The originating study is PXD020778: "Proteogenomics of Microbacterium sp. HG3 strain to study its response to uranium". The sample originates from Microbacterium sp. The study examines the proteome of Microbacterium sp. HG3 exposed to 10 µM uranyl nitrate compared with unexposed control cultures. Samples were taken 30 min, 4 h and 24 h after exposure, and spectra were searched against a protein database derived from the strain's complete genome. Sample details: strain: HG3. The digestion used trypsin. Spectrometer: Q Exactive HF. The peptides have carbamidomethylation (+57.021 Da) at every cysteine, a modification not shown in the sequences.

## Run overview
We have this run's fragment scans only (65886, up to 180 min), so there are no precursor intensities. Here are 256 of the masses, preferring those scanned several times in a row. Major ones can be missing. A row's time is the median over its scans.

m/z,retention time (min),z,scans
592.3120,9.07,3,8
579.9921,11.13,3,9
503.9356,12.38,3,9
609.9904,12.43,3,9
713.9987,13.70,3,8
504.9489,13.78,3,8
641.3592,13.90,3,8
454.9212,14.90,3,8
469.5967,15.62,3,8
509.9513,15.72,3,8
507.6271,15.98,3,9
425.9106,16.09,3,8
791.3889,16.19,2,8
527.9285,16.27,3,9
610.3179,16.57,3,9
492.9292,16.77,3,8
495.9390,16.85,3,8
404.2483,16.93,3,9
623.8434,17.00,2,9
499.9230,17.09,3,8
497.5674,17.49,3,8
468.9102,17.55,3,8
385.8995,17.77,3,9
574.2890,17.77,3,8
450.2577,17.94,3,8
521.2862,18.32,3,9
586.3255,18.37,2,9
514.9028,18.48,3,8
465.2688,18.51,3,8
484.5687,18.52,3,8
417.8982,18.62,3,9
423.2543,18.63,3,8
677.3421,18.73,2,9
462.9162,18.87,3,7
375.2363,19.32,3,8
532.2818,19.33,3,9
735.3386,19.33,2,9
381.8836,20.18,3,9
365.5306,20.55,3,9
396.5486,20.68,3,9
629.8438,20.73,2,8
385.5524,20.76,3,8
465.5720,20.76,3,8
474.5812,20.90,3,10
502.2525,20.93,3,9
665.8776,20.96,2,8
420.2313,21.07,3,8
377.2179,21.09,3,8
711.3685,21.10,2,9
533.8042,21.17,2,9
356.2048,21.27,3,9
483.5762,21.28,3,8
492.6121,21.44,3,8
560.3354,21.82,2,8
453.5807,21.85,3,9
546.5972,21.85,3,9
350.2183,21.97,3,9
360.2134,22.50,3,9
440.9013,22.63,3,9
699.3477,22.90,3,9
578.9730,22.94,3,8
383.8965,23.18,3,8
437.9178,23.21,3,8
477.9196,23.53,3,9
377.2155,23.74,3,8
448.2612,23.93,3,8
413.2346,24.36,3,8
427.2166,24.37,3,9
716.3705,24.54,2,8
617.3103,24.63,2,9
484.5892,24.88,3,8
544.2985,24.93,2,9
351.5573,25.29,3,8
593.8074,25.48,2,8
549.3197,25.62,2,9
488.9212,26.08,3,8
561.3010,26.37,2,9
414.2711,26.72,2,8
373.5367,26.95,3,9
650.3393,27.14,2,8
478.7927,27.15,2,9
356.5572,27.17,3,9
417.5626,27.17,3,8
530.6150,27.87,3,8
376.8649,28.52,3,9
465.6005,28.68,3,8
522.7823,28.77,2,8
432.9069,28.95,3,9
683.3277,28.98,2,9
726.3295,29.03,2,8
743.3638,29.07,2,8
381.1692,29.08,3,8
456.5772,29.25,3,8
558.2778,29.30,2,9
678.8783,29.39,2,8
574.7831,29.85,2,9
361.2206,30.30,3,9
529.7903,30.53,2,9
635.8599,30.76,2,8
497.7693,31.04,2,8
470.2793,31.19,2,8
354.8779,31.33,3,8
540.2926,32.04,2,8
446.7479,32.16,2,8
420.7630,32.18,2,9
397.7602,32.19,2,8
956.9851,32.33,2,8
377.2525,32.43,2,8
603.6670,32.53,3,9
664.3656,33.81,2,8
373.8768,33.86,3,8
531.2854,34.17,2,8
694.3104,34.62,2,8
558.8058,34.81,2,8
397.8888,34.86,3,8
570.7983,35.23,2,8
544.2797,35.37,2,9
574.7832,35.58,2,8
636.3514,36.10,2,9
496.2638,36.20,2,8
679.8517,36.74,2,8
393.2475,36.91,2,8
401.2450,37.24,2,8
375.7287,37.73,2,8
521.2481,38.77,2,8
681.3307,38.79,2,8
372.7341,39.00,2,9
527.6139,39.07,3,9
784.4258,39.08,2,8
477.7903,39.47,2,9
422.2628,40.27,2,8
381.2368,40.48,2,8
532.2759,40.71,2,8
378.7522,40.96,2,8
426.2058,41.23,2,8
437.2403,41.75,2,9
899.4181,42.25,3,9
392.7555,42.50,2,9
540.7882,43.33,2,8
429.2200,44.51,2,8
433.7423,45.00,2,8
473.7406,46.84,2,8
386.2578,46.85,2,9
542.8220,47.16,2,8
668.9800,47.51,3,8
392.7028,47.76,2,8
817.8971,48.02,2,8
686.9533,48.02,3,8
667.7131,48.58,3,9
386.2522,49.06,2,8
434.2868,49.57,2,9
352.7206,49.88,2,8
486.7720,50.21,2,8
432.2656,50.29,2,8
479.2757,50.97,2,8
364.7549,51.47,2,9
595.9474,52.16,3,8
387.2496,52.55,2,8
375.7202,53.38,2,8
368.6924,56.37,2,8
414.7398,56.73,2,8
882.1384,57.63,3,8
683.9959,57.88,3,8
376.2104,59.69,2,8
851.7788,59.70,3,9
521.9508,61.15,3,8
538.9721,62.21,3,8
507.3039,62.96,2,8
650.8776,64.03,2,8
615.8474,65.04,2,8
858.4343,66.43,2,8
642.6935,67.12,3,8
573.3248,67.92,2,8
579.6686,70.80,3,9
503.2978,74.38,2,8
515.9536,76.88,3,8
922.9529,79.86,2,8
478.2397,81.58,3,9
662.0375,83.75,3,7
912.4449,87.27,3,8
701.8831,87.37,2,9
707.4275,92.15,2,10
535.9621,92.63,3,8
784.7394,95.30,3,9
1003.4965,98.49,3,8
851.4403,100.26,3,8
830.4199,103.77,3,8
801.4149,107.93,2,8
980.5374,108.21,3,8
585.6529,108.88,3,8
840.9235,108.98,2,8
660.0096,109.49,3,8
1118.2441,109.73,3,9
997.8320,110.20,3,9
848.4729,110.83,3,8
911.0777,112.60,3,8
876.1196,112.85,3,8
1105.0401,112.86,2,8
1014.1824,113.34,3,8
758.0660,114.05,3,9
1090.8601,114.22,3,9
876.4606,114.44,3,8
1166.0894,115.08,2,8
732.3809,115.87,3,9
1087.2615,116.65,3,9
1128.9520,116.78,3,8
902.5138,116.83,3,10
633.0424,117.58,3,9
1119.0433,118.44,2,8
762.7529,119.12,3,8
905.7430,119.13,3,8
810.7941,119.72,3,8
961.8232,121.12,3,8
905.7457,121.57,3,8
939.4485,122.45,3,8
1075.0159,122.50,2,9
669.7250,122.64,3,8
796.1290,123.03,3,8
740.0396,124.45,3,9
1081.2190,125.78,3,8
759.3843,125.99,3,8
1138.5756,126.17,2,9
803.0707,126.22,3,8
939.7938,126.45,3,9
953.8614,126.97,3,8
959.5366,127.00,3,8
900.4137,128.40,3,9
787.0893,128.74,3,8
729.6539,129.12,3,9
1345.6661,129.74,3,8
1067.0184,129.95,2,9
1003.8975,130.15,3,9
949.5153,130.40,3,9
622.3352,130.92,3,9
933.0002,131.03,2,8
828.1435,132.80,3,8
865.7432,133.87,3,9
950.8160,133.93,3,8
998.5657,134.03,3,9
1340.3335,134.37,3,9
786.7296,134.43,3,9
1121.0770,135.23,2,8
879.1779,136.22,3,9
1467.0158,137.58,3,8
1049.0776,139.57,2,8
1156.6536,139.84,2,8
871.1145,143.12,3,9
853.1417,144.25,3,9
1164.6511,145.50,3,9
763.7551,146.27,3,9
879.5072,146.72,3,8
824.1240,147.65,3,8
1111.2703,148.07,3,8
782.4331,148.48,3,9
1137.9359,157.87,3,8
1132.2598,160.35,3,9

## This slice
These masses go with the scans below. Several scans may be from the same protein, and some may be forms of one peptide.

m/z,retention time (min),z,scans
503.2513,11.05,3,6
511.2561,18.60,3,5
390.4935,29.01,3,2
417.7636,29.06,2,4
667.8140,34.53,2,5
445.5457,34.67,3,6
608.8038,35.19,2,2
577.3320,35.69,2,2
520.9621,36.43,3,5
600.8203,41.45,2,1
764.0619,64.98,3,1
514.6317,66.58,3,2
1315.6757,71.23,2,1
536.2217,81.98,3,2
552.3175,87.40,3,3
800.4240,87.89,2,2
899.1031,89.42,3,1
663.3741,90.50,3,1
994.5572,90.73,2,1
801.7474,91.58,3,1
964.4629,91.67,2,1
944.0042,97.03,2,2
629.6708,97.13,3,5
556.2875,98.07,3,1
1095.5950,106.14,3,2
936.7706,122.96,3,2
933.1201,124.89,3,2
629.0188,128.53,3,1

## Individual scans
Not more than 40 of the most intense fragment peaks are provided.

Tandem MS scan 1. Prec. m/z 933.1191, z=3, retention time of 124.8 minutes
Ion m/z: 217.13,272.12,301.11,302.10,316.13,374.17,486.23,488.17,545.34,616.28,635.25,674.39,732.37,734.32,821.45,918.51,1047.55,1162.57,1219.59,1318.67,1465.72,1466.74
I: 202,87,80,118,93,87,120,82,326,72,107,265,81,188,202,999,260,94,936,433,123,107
Fragment annotation: y5 at 545.34 | y6 at 674.39 | y7 at 821.45 | y8 at 918.51 | y9 at 1047.55 | y10 at 1162.57 | y11 at 1219.59 | y12 at 1318.67 | y13 at 1465.72 | b3 at 302.10 | b4 at 488.17 | b5 at 635.25 | b6 at 734.32 | internal-VGD at 272.12 | internal-EW at 316.13
Potential peptides:
* GDEWFVLGGGSNLFVGDEPFEGTVIR - 99%
Protein: UDP-N-acetylmuramate dehydrogenase (NMQ05_14410, A0ACD4B494, Microbacterium maritypicum)

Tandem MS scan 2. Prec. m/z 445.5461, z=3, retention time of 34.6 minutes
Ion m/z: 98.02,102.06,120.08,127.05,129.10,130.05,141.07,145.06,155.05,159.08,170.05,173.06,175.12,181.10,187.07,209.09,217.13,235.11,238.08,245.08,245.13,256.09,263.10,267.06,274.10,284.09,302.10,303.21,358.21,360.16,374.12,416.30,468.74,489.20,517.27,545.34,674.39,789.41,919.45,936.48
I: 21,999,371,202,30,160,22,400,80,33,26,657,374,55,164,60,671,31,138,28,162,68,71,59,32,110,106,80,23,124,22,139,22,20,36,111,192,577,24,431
Fragment annotation: y1 at 175.12 | y2 at 303.21 | y3 at 416.30 | y4 at 545.34 | y5 at 674.39 | y6 at 789.41 | y7 at 936.48 | y7++ at 468.74 | y8++ at 517.27 | b2 at 173.06 | b3 at 302.10 | y7-NH3 at 919.45 | b2-H2O at 155.05 | b3-H2O at 284.09 | a2 at 145.06 | a3 at 274.10 | internal-GE-CO at 159.08 | internal-GE at 187.07 | internal-PF-CO at 217.13 | internal-FD-CO at 235.11 | internal-DE at 245.08 | internal-PF at 245.13 | internal-FD at 263.10 | internal-PFD at 360.16 | internal-DEE at 374.12 | imm E at 102.06 | imm F at 120.08
Potential peptides:
* DGEPFDEELKR - 99%

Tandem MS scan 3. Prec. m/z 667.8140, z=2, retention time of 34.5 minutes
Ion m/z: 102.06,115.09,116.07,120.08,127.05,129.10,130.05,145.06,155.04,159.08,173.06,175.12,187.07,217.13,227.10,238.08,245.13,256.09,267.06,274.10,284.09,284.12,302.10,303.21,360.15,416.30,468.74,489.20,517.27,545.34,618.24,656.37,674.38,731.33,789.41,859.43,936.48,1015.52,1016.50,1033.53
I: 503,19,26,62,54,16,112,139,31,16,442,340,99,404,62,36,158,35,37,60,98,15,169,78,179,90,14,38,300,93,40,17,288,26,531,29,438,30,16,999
Same neutral mass as scan 2, at another charge and at about the same time. Recurring here: that scan's y2, y3, y4, y5, y6, y7, y7++ and y8++.
Fragment annotation: y1 at 175.12 | y2 at 303.21 | y3 at 416.30 | y4 at 545.34 | y5 at 674.38 | y6 at 789.41 | y7 at 936.48 | y7++ at 468.74 | y8 at 1033.53 | y8++ at 517.27 | b2 at 173.06 | b3 at 302.10 | y5-H2O at 656.37 | y8-H2O at 1015.52 | y8-NH3 at 1016.50 | b2-H2O at 155.04 | b3-H2O at 284.09 | a2 at 145.06 | a3 at 274.10 | internal-GE-CO at 159.08 | internal-GE at 187.07 | internal-PF-CO at 217.13 | internal-EP at 227.10 | internal-PF at 245.13 | internal-GEP at 284.12 | internal-PFD at 360.15 | internal-EPFD at 489.20 | internal-PFDEE at 618.24 | internal-PFDEEL at 731.33 | imm E at 102.06 | imm F at 120.08
Potential peptides:
* DGEPFDEELKR - 99%

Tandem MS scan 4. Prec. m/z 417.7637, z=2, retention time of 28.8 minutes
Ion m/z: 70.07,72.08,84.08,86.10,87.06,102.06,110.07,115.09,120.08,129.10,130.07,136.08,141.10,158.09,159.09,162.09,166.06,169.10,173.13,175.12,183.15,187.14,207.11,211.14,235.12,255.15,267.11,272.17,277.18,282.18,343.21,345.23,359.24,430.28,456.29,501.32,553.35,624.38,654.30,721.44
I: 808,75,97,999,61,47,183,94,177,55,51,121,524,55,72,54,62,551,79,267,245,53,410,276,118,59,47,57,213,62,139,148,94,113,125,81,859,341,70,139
Fragment annotation: y1 at 175.12 | y2 at 272.17 | y3 at 343.21 | y4 at 456.29 | y5 at 553.35 | y5++ at 277.18 | y6 at 624.38 | y7 at 721.44 | b2 at 211.14 | b3 at 282.18 | y1-NH3 at 158.09 | y2-NH3 at 255.15 | a2 at 183.15 | internal-PA-CO at 141.10 | internal-PA at 169.10 | imm P at 70.07 | imm L/I at 86.10
Potential peptides:
* IPAPLAPR - 99%
Protein: Thiamine pyrophosphate-binding protein (NMQ05_05720, A0ACD4B9P6, Microbacterium maritypicum)

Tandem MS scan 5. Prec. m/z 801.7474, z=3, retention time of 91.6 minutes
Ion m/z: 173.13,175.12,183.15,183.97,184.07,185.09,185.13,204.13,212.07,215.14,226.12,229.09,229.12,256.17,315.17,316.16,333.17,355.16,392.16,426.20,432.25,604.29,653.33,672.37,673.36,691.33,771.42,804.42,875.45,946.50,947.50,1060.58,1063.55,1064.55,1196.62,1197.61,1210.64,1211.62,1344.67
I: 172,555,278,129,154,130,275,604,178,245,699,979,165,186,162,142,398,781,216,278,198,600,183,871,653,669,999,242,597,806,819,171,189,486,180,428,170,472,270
Fragment annotation: none made
Potential peptides: no peptide assigned
Some peaks fit a peptide that may have been co-isolated: MVGRVEVPQEAFIAALSGDVEGK [z=3] - y2 at 204.13 | y3 at 333.17 | y4 at 432.25 | y6 at 604.29 | y7 at 691.33 | b7 at 771.42 | y9 at 875.45 | b11 at 1196.62

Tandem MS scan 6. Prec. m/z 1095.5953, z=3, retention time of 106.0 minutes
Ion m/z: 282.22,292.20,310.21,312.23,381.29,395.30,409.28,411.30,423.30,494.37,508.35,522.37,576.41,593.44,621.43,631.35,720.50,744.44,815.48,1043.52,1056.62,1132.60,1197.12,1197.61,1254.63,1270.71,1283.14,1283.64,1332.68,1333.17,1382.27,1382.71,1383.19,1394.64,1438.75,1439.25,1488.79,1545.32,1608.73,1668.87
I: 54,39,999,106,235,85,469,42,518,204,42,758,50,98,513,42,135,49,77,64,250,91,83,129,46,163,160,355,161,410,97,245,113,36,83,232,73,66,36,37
Fragment annotation: y7 at 631.35 | y8 at 744.44 | y9 at 815.48 | y11 at 1056.62 | y13 at 1270.71 | y16 at 1668.87 | y22++ at 1132.60 | y23++ at 1197.12 | y24++ at 1254.63 | y25++ at 1283.14 | y26++ at 1332.68 | y28++ at 1438.75 | b3 at 310.21 | b4 at 409.28 | b5 at 522.37 | b6 at 621.43 | b7 at 720.50 | b3-H2O at 292.20 | a3 at 282.22 | a4 at 381.29 | a5 at 494.37 | a6 at 593.44 | internal-VLV at 312.23 | internal-VLVV at 411.30 | internal-PLVL at 423.30 | y25++ isotope at 1283.64 | y26++ isotope at 1333.17 | y28++ isotope at 1439.25
Potential peptides:
* VPLVLVVGDEPTSGPRPWDVDQIALASAVGAR - 90%
Protein: Thiamine pyrophosphate-binding protein (NMQ05_05720, A0ACD4B9P6, Microbacterium maritypicum)

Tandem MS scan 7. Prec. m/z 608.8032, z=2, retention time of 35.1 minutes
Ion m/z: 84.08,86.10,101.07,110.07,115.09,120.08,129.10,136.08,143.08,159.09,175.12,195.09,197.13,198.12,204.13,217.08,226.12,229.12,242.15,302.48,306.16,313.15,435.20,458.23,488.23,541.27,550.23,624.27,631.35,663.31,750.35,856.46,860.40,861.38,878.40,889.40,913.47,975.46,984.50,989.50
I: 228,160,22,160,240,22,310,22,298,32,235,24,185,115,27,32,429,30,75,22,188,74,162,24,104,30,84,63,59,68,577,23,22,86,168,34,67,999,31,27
Fragment annotation: y1 at 175.12 | y2 at 306.16 | y3 at 435.20 | y4 at 550.23 | y5 at 663.31 | y6 at 750.35 | y7 at 878.40 | y8 at 975.46 | y8++ at 488.23 | b2 at 143.08 | b3 at 242.15 | y7-H2O at 860.40 | y7-NH3 at 861.38 | a2 at 115.09 | internal-VP at 197.13 | internal-PQ-CO at 198.12 | internal-PQ at 226.12 | internal-ID at 229.12 | internal-PQS at 313.15 | imm L/I at 86.10 | imm Q at 101.07
Potential peptides:
* AAVPQSIDEMR - 99%

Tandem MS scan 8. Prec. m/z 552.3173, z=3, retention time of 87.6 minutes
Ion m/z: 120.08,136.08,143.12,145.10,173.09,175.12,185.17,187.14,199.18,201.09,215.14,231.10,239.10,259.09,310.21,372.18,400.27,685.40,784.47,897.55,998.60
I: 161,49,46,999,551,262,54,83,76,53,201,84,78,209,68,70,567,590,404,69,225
Fragment annotation: y1 at 175.12 | y3 at 400.27 | y6 at 685.40 | y7 at 784.47 | y8 at 897.55 | y9 at 998.60 | b2 at 173.09 | a2 at 145.10 | internal-LT-CO at 187.14 | internal-AE at 201.09 | internal-LT at 215.14 | internal-EE-CO at 231.10 | internal-EE at 259.09 | internal-EEL at 372.18
Potential peptides:
* TAEELLTLVGLDPKR - 99%
Protein: ABC transporter (MLI01_02760, A0A4Y4B0V5, Microbacterium maritypicum)

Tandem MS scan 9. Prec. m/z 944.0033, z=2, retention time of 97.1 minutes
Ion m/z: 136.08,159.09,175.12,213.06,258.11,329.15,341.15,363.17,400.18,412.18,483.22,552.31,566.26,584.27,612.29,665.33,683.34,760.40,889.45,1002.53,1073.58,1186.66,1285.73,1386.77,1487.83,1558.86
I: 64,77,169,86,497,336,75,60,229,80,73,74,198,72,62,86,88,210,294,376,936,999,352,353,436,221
Fragment annotation: y1 at 175.12 | y4 at 552.31 | y6 at 760.40 | y7 at 889.45 | y8 at 1002.53 | y9 at 1073.58 | y10 at 1186.66 | y11 at 1285.73 | y12 at 1386.77 | y13 at 1487.83 | y14 at 1558.86 | b3 at 258.11 | b4 at 329.15 | b5 at 400.18 | b6-H2O at 483.22 | b7-H2O at 584.27 | b8-H2O at 683.34 | imm Y at 136.08
Potential peptides:
* ADAAATTVIAIEHALTYR - 99%
Protein: Thiamine pyrophosphate-binding protein (NMQ05_05720, A0ACD4B9P6, Microbacterium maritypicum)

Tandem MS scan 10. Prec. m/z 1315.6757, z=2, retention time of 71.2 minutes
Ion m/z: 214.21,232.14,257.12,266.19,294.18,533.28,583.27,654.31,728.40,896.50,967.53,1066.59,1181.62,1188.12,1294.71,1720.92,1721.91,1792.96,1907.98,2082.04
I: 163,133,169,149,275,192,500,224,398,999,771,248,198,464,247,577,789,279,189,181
Fragment annotation: y2 at 232.14 | y8 at 728.40 | y10 at 896.50 | y11 at 967.53 | y12 at 1066.59 | y13 at 1181.62 | y14 at 1294.71 | y18 at 1720.92 | b2 at 257.12 | b5-NH3 at 533.28 | internal-PPV at 294.18 | internal-PPVSSD at 583.27
Potential peptides:
* QQPPVSSDAPTEVLDVAPAPAAASVGR - 90%
Protein: FHA domain-containing protein (MLI01_16200, A0A4Y4B4H0, Microbacterium maritypicum)

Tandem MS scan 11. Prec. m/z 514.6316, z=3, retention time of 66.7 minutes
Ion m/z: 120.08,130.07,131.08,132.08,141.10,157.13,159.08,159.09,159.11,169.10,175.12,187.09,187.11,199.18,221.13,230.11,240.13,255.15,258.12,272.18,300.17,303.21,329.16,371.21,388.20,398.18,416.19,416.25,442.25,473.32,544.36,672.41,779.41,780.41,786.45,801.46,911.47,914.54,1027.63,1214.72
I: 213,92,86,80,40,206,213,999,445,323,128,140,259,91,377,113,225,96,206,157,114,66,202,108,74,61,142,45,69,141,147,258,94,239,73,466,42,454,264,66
Fragment annotation: y2 at 303.21 | y4 at 473.32 | y5 at 544.36 | y6 at 672.41 | y7 at 801.46 | y8 at 914.54 | y9 at 1027.63 | b2 at 187.11 | b2-H2O at 169.10 | b3-H2O at 240.13 | a2 at 159.11 | internal-SA-CO at 131.08 | internal-SA at 159.08 | internal-SAA at 230.11 | internal-AW at 258.12 | internal-WL-CO at 272.18 | internal-WL at 300.17 | internal-AAW at 329.16 | internal-AWL at 371.21 | internal-SAAW at 416.19 | internal-AAWL at 442.25 | imm W at 159.09
Potential peptides:
* VSAAWLIEQAGIRK - 99%
Protein: UDP-N-acetylmuramate dehydrogenase (NMQ05_14410, A0ACD4B494, Microbacterium maritypicum)

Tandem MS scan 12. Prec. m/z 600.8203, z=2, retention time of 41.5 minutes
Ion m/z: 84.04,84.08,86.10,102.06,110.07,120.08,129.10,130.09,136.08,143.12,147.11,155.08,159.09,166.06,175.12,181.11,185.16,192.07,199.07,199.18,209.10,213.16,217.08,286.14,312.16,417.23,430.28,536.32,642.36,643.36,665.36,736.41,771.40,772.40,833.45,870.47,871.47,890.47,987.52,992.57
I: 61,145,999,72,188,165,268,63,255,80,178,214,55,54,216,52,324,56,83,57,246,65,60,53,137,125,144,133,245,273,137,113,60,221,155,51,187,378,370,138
Fragment annotation: y1 at 175.12 | y4 at 536.32 | y5 at 665.36 | y7 at 833.45 | y7++ at 417.23 | y8 at 890.47 | y9 at 987.52 | imm E-H2O at 84.04 | imm E at 102.06 | imm Y at 136.08
Potential peptides:
* GGVPGPAEVVYR - 99%
Probably mixed in: ESIVEPDAIAR [z=2] - b2 at 217.08 | y4 at 430.28 | y6 at 642.36 | y7 at 771.40 | y8 at 870.47

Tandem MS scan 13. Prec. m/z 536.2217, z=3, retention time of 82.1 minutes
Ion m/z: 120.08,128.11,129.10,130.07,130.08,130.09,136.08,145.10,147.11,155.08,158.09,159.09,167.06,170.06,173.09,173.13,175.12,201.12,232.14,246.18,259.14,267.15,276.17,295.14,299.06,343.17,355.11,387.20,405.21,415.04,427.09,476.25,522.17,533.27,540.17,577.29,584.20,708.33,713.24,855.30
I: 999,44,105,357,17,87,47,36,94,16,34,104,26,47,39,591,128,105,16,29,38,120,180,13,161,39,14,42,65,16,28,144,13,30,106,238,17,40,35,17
Fragment annotation: y1 at 175.12 | y2 at 276.17 | y3 at 405.21 | y1-NH3 at 158.09 | y2-NH3 at 259.14 | y3-H2O at 387.20 | internal-DAR at 343.17 | imm F at 120.08
Potential peptides:
* [Gln->pyro-Glu]-QFDARSCCGHETR - 50%
* another sequence or form - 50%

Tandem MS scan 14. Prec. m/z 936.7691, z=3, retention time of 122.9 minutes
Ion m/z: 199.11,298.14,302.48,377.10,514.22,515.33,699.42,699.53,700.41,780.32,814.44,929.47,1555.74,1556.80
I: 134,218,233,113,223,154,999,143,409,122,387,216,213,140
Fragment annotation: y5 at 515.33 | y7 at 699.42 | y8 at 814.44 | y9 at 929.47 | y15 at 1555.74 | b6 at 780.32 | b3-H2O at 298.14 | internal-PT at 199.11
Potential peptides:
* DSLWDYPDLM[Oxidation]PTAEDIDDPSGLVAR picked at isotope +1 - 90%

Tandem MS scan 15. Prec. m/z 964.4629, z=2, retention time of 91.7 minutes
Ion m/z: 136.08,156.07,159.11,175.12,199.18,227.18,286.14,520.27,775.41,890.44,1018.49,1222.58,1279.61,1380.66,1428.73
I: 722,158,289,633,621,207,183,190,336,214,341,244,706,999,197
Fragment annotation: y1 at 175.12 | y7 at 775.41 | y8 at 890.44 | y10 at 1018.49 | y12 at 1222.58 | y13 at 1279.61 | y14 at 1380.66 | internal-DLG at 286.14 | imm Y at 136.08
Potential peptides:
* YDLGVTGGFGADGAMELVR - 90%
Protein: Thiamine pyrophosphate-binding protein (NMQ05_05720, A0ACD4B9P6, Microbacterium maritypicum)

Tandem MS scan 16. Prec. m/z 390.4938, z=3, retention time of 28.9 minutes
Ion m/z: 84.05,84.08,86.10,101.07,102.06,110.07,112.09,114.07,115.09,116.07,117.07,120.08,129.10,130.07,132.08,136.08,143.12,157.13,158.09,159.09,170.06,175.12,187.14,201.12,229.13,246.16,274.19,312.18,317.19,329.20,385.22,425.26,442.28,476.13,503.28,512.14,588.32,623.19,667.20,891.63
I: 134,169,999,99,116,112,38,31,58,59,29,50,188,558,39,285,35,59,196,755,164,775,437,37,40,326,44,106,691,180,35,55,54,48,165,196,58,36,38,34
Fragment annotation: none made
Potential peptides: no reliable match

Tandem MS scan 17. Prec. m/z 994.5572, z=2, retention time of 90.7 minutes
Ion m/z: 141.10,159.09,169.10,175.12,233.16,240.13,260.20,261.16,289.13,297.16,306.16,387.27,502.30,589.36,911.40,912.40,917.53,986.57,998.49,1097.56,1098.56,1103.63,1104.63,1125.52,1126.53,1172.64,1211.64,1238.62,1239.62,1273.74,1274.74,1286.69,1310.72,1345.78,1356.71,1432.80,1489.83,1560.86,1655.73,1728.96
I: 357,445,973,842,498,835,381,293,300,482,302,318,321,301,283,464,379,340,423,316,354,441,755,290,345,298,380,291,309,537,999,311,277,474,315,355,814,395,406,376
Fragment annotation: y2 at 260.20 | y5 at 589.36 | y8 at 917.53 | y10 at 1103.63 | y12 at 1273.74 | b2 at 261.16 | b13 at 1172.64 | a2 at 233.16
Potential peptides:
* FLPAAGSAGLSVTQVTEVLK - 90%
Probably mixed in: AEALRDAGVDVLVVDTANGQSQGVIDLVR [z=3] - y1 at 175.12 | y3 at 387.27 | y4 at 502.30 | y9 at 986.57 | b10 at 998.49 | b11 at 1097.56

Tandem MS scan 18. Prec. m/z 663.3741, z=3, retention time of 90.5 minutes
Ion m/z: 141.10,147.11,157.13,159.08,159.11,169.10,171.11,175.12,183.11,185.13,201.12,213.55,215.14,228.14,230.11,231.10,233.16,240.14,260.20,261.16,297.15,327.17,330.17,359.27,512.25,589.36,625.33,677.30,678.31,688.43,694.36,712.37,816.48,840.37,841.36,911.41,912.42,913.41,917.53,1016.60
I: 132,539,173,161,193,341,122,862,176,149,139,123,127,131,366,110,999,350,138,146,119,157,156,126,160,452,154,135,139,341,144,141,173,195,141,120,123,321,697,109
The same neutral mass as scan 17, at another charge and at about the same time. Recurring here: that scan's b2, y2, y5 and y8.
Fragment annotation: y1 at 147.11 | y2 at 260.20 | y3 at 359.27 | y5 at 589.36 | y6 at 688.43 | y7 at 816.48 | y8 at 917.53 | y9 at 1016.60 | b2 at 261.16 | a2 at 233.16 | internal-PAA at 240.14 | internal-VTE at 330.17
Potential peptides:
* FLPAAGSAGLSVTQVTEVLK - 90%

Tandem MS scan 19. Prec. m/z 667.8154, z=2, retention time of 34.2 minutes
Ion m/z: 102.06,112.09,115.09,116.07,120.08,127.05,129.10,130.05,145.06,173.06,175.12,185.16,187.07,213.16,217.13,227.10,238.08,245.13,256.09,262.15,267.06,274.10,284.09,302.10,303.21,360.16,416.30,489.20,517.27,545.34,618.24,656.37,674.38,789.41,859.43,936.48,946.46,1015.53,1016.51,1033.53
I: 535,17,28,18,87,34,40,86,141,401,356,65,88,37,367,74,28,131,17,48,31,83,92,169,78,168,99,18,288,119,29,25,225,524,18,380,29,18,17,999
The same neutral mass as scan 2, in a different charge state and at about the same time. Shared peaks include that scan's y1, y2, y3, y4, y5, y6, y7 and y8++.
Fragment annotation: y1 at 175.12 | y2 at 303.21 | y3 at 416.30 | y4 at 545.34 | y5 at 674.38 | y6 at 789.41 | y7 at 936.48 | y8 at 1033.53 | y8++ at 517.27 | b2 at 173.06 | b3 at 302.10 | y5-H2O at 656.37 | y8-H2O at 1015.53 | y8-NH3 at 1016.51 | b3-H2O at 284.09 | a2 at 145.06 | a3 at 274.10 | internal-GE at 187.07 | internal-PF-CO at 217.13 | internal-EP at 227.10 | internal-PF at 245.13 | internal-PFD at 360.16 | internal-EPFD at 489.20 | imm E at 102.06 | imm R-NH3 at 112.09 | imm F at 120.08
Potential peptides:
* DGEPFDEELKR - 99%

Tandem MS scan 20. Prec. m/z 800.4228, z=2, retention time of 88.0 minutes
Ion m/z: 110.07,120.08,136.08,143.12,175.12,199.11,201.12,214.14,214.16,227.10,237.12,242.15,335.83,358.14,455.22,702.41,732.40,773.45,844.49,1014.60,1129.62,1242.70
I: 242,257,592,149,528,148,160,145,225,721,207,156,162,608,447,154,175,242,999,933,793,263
Fragment annotation: y1 at 175.12 | y6 at 702.41 | y7 at 773.45 | y8 at 844.49 | y10 at 1014.60 | y11 at 1129.62 | y12 at 1242.70 | b3 at 358.14 | internal-PE-CO at 199.11 | internal-PE at 227.10 | internal-GIA at 242.15 | internal-PELD at 455.22
Potential peptides:
* MPELDGIAATEAIIR - 99%

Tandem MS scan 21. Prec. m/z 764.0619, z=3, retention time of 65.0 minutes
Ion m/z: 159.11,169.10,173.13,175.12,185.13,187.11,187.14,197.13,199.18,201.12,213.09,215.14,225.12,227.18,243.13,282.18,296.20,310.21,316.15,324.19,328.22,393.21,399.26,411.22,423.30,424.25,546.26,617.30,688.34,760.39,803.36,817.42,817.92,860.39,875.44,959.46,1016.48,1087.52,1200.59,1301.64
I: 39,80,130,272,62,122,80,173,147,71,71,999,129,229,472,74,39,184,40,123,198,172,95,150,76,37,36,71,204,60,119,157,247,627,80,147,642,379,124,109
Fragment annotation: y1 at 175.12 | y7 at 760.39 | y15++ at 817.42 | b2 at 243.13 | b2-H2O at 225.12 | b3-H2O at 324.19 | b4-H2O at 411.22 | a2 at 215.14 | internal-SID at 316.15 | y15++ isotope at 817.92
Potential peptides:
* EIVSIDPDVASFTRPSATTQR - 60%
* another sequence or form - 40%
Probably mixed in: LLTLAGVGDAAANADR [z=2] - b2 at 227.18 | b3 at 328.22 | y5 at 546.26 | y6 at 617.30 | y7 at 688.34 | y8 at 803.36 | y9 at 860.39 | y10 at 959.46 | y11 at 1016.48 | y12 at 1087.52 | y14 at 1301.64

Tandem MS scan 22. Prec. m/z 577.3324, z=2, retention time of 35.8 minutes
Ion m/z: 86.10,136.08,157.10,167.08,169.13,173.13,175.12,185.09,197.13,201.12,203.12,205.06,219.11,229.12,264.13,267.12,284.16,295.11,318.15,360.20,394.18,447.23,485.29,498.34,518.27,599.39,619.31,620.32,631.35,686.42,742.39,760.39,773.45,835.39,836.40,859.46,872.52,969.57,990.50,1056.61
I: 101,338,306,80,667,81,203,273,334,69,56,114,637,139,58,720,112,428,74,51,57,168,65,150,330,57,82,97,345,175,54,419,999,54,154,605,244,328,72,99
Fragment annotation: y1 at 175.12 | y4 at 498.34 | y5 at 599.39 | y6 at 686.42 | y7 at 773.45 | y8 at 872.52 | y9 at 969.57 | y9++ at 485.29 | y10 at 1056.61 | b2 at 185.09 | b2-H2O at 167.08 | b3-H2O at 264.13 | a2 at 157.10 | internal-SPV at 284.16 | imm L/I at 86.10
Potential peptides:
* PSPVSSTPILR - 99%
Protein: Uncharacterized protein (NMQ05_10755, A0ACD4B292, Microbacterium maritypicum)

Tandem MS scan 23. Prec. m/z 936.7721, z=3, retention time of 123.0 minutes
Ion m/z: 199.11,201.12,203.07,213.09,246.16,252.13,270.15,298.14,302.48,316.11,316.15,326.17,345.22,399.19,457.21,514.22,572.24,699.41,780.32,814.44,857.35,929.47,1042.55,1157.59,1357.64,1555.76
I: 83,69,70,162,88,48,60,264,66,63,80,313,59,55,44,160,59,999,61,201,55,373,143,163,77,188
Fragment annotation: y2 at 246.16 | y3 at 345.22 | y7 at 699.41 | y8 at 814.44 | y9 at 929.47 | y10 at 1042.55 | y11 at 1157.59 | y13 at 1357.64 | y15 at 1555.76 | b2 at 203.07 | b3 at 316.15 | b6 at 780.32 | b3-H2O at 298.14 | internal-PT at 199.11 | internal-SL at 201.12 | internal-PD at 213.09 | internal-PTA-H2O at 252.13 | internal-PTA at 270.15 | internal-AED at 316.11 | internal-PDL at 326.17 | internal-PTAE at 399.19 | internal-PTAED at 514.22
Potential peptides:
* DSLWDYPDLM[Oxidation]PTAEDIDDPSGLVAR picked at isotope +1 - 90%

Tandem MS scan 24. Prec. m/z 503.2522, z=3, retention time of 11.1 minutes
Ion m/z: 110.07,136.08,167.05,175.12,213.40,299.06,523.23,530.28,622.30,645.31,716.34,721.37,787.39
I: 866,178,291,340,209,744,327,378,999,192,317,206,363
Fragment annotation: y1 at 175.12 | y4 at 530.28 | y5 at 645.31 | y6 at 716.34 | y7 at 787.39 | b5 at 523.23 | b6 at 622.30 | b7 at 721.37 | imm H at 110.07
Potential peptides:
* HEQGAVVAADAHFR - 99%
Protein: Thiamine pyrophosphate-binding protein (NMQ05_05720, A0ACD4B9P6, Microbacterium maritypicum)

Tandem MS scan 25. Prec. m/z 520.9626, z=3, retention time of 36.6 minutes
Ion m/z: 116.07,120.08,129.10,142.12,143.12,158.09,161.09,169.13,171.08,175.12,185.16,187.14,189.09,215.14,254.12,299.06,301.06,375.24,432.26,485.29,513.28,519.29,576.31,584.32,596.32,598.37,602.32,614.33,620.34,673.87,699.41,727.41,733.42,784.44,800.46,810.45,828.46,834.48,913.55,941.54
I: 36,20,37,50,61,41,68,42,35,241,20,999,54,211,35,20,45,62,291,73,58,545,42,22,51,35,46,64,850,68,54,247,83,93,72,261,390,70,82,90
Fragment annotation: y1 at 175.12 | y3 at 375.24 | y4 at 432.26 | y5 at 519.29 | y6 at 620.34 | y7 at 733.42 | y8 at 834.48 | y12++ at 673.87 | b2 at 215.14 | b4 at 485.29 | b5 at 598.37 | b6 at 727.41 | b7 at 828.46 | b8 at 941.54 | y1-NH3 at 158.09 | y6-H2O at 602.32 | b7-H2O at 810.45 | a2 at 187.14 | a6 at 699.41 | a7 at 800.46 | a8 at 913.55 | internal-TS-CO at 161.09 | internal-TS-H2O at 171.08 | internal-TS at 189.09 | internal-NRLE at 513.28
Potential peptides:
* TINRLETITSGSIR - 99%

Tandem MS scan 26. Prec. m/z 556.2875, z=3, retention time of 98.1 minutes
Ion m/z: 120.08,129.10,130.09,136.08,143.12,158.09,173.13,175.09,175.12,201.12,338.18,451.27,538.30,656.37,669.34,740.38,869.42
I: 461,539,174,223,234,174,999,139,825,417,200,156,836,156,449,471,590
Fragment annotation: y1 at 175.12 | y2 at 338.18 | y3 at 451.27 | y4 at 538.30 | y5 at 669.34 | y6 at 740.38 | y7 at 869.42 | b2 at 201.12 | y1-NH3 at 158.09 | a2 at 173.13 | imm Y at 136.08
Potential peptides:
* SLAQELGVEAMSLYR - 99%

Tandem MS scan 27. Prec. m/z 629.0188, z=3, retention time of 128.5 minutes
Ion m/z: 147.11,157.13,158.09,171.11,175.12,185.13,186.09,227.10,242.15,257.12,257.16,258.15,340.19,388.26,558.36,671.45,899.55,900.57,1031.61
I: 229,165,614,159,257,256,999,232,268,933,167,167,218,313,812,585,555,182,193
Fragment annotation: none made
Potential peptides: none found

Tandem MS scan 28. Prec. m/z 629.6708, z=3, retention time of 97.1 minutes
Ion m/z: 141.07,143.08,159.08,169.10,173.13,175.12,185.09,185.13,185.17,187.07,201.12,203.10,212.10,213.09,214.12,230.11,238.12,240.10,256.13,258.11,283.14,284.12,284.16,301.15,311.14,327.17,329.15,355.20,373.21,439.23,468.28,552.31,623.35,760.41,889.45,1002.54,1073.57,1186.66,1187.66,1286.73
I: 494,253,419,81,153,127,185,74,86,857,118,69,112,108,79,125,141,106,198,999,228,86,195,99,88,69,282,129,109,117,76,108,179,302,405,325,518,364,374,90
The same neutral mass as scan 9, at another charge and at about the same time. Recurring here: scan 9's b4, y1, y4, y6, y7, y8, y9 and y10.
Fragment annotation: y1 at 175.12 | y3 at 439.23 | y4 at 552.31 | y5 at 623.35 | y6 at 760.41 | y7 at 889.45 | y8 at 1002.54 | y9 at 1073.57 | y10 at 1186.66 | b2 at 187.07 | b3 at 258.11 | b4 at 329.15 | b3-H2O at 240.10 | b4-H2O at 311.14 | a2 at 159.08 | a3 at 230.11 | a4 at 301.15 | internal-AA at 143.08 | internal-TV-CO at 173.13 | internal-TT-H2O at 185.09 | internal-IA at 185.13 | internal-TV at 201.12 | internal-TT at 203.10 | internal-AAA at 214.12 | internal-ATTV at 373.21 | y10 isotope at 1187.66
Potential peptides:
* ADAAATTVIAIEHALTYR - 99%
Protein: Thiamine pyrophosphate-binding protein (NMQ05_05720, A0ACD4B9P6, Microbacterium maritypicum)

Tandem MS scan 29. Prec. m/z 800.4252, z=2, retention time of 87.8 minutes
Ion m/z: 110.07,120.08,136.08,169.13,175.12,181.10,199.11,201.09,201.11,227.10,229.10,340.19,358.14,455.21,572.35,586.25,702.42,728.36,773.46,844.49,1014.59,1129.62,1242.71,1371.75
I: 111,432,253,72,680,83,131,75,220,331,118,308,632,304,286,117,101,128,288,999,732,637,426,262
The same precursor as scan 20 and at about the same time. The peaks in common include that scan's b3, y1, y6, y7, y8, y10, y11 and y12.
Fragment annotation: y1 at 175.12 | y6 at 702.42 | y7 at 773.46 | y8 at 844.49 | y10 at 1014.59 | y11 at 1129.62 | y12 at 1242.71 | y13 at 1371.75 | b2 at 229.10 | b3 at 358.14 | b5 at 586.25 | a2 at 201.11 | internal-PE-CO at 199.11 | internal-EA at 201.09 | internal-PE at 227.10 | internal-PEL at 340.19 | internal-PELD at 455.21
Potential peptides:
* MPELDGIAATEAIIR - 99%

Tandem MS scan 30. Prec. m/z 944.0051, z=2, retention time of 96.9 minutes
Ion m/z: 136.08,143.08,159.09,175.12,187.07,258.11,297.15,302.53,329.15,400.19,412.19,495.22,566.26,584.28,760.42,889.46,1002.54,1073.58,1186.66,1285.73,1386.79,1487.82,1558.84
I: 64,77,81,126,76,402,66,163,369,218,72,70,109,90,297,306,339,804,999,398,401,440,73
Same precursor as scan 9 and at about the same time. The peaks in common include that scan's y7, y8, y9, y10, y11, y12, y13 and y14.
Fragment annotation: y1 at 175.12 | y6 at 760.42 | y7 at 889.46 | y8 at 1002.54 | y9 at 1073.58 | y10 at 1186.66 | y11 at 1285.73 | y12 at 1386.79 | y13 at 1487.82 | y14 at 1558.84 | b2 at 187.07 | b3 at 258.11 | b4 at 329.15 | b5 at 400.19 | b7-H2O at 584.28 | internal-AA at 143.08 | imm Y at 136.08
Potential peptides:
* ADAAATTVIAIEHALTYR - 99%
Protein: Thiamine pyrophosphate-binding protein (NMQ05_05720, A0ACD4B9P6, Microbacterium maritypicum)

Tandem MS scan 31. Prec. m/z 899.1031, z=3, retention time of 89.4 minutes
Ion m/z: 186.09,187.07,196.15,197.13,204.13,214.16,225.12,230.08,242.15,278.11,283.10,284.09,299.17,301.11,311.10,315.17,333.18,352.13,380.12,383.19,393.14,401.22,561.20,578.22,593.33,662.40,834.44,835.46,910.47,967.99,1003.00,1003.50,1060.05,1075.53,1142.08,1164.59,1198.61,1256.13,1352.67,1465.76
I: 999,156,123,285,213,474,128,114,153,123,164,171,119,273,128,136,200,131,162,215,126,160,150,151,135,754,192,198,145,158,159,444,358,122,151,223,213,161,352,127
Fragment annotation: y6 at 662.40 | y8 at 834.44 | y18++ at 1003.00 | b2 at 186.09 | b3 at 301.11 | b6 at 578.22 | b3-H2O at 283.10 | b3-NH3 at 284.09 | b6-NH3 at 561.20 | internal-DGG at 230.08 | internal-GGY at 278.11 | internal-DGGY at 393.14
Potential peptides:
* NADGGYIADEQTLDRIEGDGLVAFR - 90%
Probably mixed in: QLGFSDDQFGHISTGGGASLEFLEGK [z=3] - y2 at 204.13 | b2 at 242.15 | b3 at 299.17 | y3 at 333.18 | y5 at 593.33 | y7 at 835.46 | y12 at 1164.59 | y14 at 1352.67 | y15 at 1465.76

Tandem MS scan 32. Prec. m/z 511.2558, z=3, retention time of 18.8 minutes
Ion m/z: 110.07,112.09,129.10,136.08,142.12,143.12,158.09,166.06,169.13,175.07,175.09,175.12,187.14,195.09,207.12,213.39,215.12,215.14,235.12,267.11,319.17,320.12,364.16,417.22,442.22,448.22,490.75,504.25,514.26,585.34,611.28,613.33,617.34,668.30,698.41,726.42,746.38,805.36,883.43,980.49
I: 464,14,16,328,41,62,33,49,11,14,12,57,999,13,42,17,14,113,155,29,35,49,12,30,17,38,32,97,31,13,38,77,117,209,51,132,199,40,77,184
Fragment annotation: y1 at 175.12 | y4 at 417.22 | y5 at 504.25 | y6 at 617.34 | y7 at 746.38 | y8 at 883.43 | y8++ at 442.22 | y9 at 980.49 | y9++ at 490.75 | b2 at 215.14 | y1-NH3 at 158.09 | a2 at 187.14 | internal-SS at 175.07 | internal-PH-CO at 207.12 | internal-PH at 235.12 | internal-HE at 267.11 | internal-PHE at 364.16 | imm H at 110.07 | imm R-NH3 at 112.09 | imm Y at 136.08
Potential peptides:
* TLSSYPHELSGGQR - 99%
Protein: ABC transporter (MLI01_02760, A0A4Y4B0V5, Microbacterium maritypicum)

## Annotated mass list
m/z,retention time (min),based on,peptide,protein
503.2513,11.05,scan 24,HEQGAVVAADAHFR,Thiamine pyrophosphate-binding protein (A0ACD4B9P6)
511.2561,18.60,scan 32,TLSSYPHELSGGQR,ABC transporter (A0A4Y4B0V5)
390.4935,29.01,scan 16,not assigned,-
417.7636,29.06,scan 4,IPAPLAPR,Thiamine pyrophosphate-binding protein (A0ACD4B9P6)
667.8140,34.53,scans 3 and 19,DGEPFDEELKR,-
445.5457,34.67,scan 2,DGEPFDEELKR,-
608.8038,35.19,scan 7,AAVPQSIDEMR,-
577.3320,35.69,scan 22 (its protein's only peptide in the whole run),PSPVSSTPILR,Uncharacterized protein (A0ACD4B292) (rests on one peptide)
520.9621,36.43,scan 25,TINRLETITSGSIR,-
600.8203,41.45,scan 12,GGVPGPAEVVYR,-
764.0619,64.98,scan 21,EIVSIDPDVASFTRPSATTQR (uncertain),-
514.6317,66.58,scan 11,VSAAWLIEQAGIRK,UDP-N-acetylmuramate dehydrogenase (A0ACD4B494)
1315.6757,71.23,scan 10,QQPPVSSDAPTEVLDVAPAPAAASVGR,FHA domain-containing protein (A0A4Y4B4H0)
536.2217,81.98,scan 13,[Gln->pyro-Glu]-QFDARSCCGHETR (uncertain),-
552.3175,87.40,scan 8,TAEELLTLVGLDPKR,ABC transporter (A0A4Y4B0V5)
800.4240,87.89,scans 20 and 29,MPELDGIAATEAIIR,-
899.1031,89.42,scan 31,NADGGYIADEQTLDRIEGDGLVAFR,-
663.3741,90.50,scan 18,FLPAAGSAGLSVTQVTEVLK,-
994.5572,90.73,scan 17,FLPAAGSAGLSVTQVTEVLK,-
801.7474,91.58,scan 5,not assigned,-
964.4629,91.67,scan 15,YDLGVTGGFGADGAMELVR,Thiamine pyrophosphate-binding protein (A0ACD4B9P6)
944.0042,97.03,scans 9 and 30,ADAAATTVIAIEHALTYR,Thiamine pyrophosphate-binding protein (A0ACD4B9P6)
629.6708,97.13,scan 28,ADAAATTVIAIEHALTYR,Thiamine pyrophosphate-binding protein (A0ACD4B9P6)
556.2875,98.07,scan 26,SLAQELGVEAMSLYR,-
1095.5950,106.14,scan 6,VPLVLVVGDEPTSGPRPWDVDQIALASAVGAR,Thiamine pyrophosphate-binding protein (A0ACD4B9P6)
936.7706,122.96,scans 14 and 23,DSLWDYPDLM[Oxidation]PTAEDIDDPSGLVAR picked at isotope +1,-
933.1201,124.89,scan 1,GDEWFVLGGGSNLFVGDEPFEGTVIR,UDP-N-acetylmuramate dehydrogenase (A0ACD4B494)
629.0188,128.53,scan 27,not assigned,-

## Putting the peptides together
- Scans 1 and 11: 2 peptides of UDP-N-acetylmuramate dehydrogenase (NMQ05_14410, A0ACD4B494, Microbacterium maritypicum). These scans cover residues 44-69 and 304-317 of its 377 residues.
- Scans 4, 6, 9, 15, 24, 28 and 30: 5 peptides of Thiamine pyrophosphate-binding protein (NMQ05_05720, A0ACD4B9P6, Microbacterium maritypicum). These scans cover residues 47-60, 91-122, 129-146, 173-180 and 244-262 of its 549 residues.
- Scans 8 and 32: 2 peptides of ABC transporter (MLI01_02760, A0A4Y4B0V5, Microbacterium maritypicum). These scans cover residues 485-513 of its 683 residues.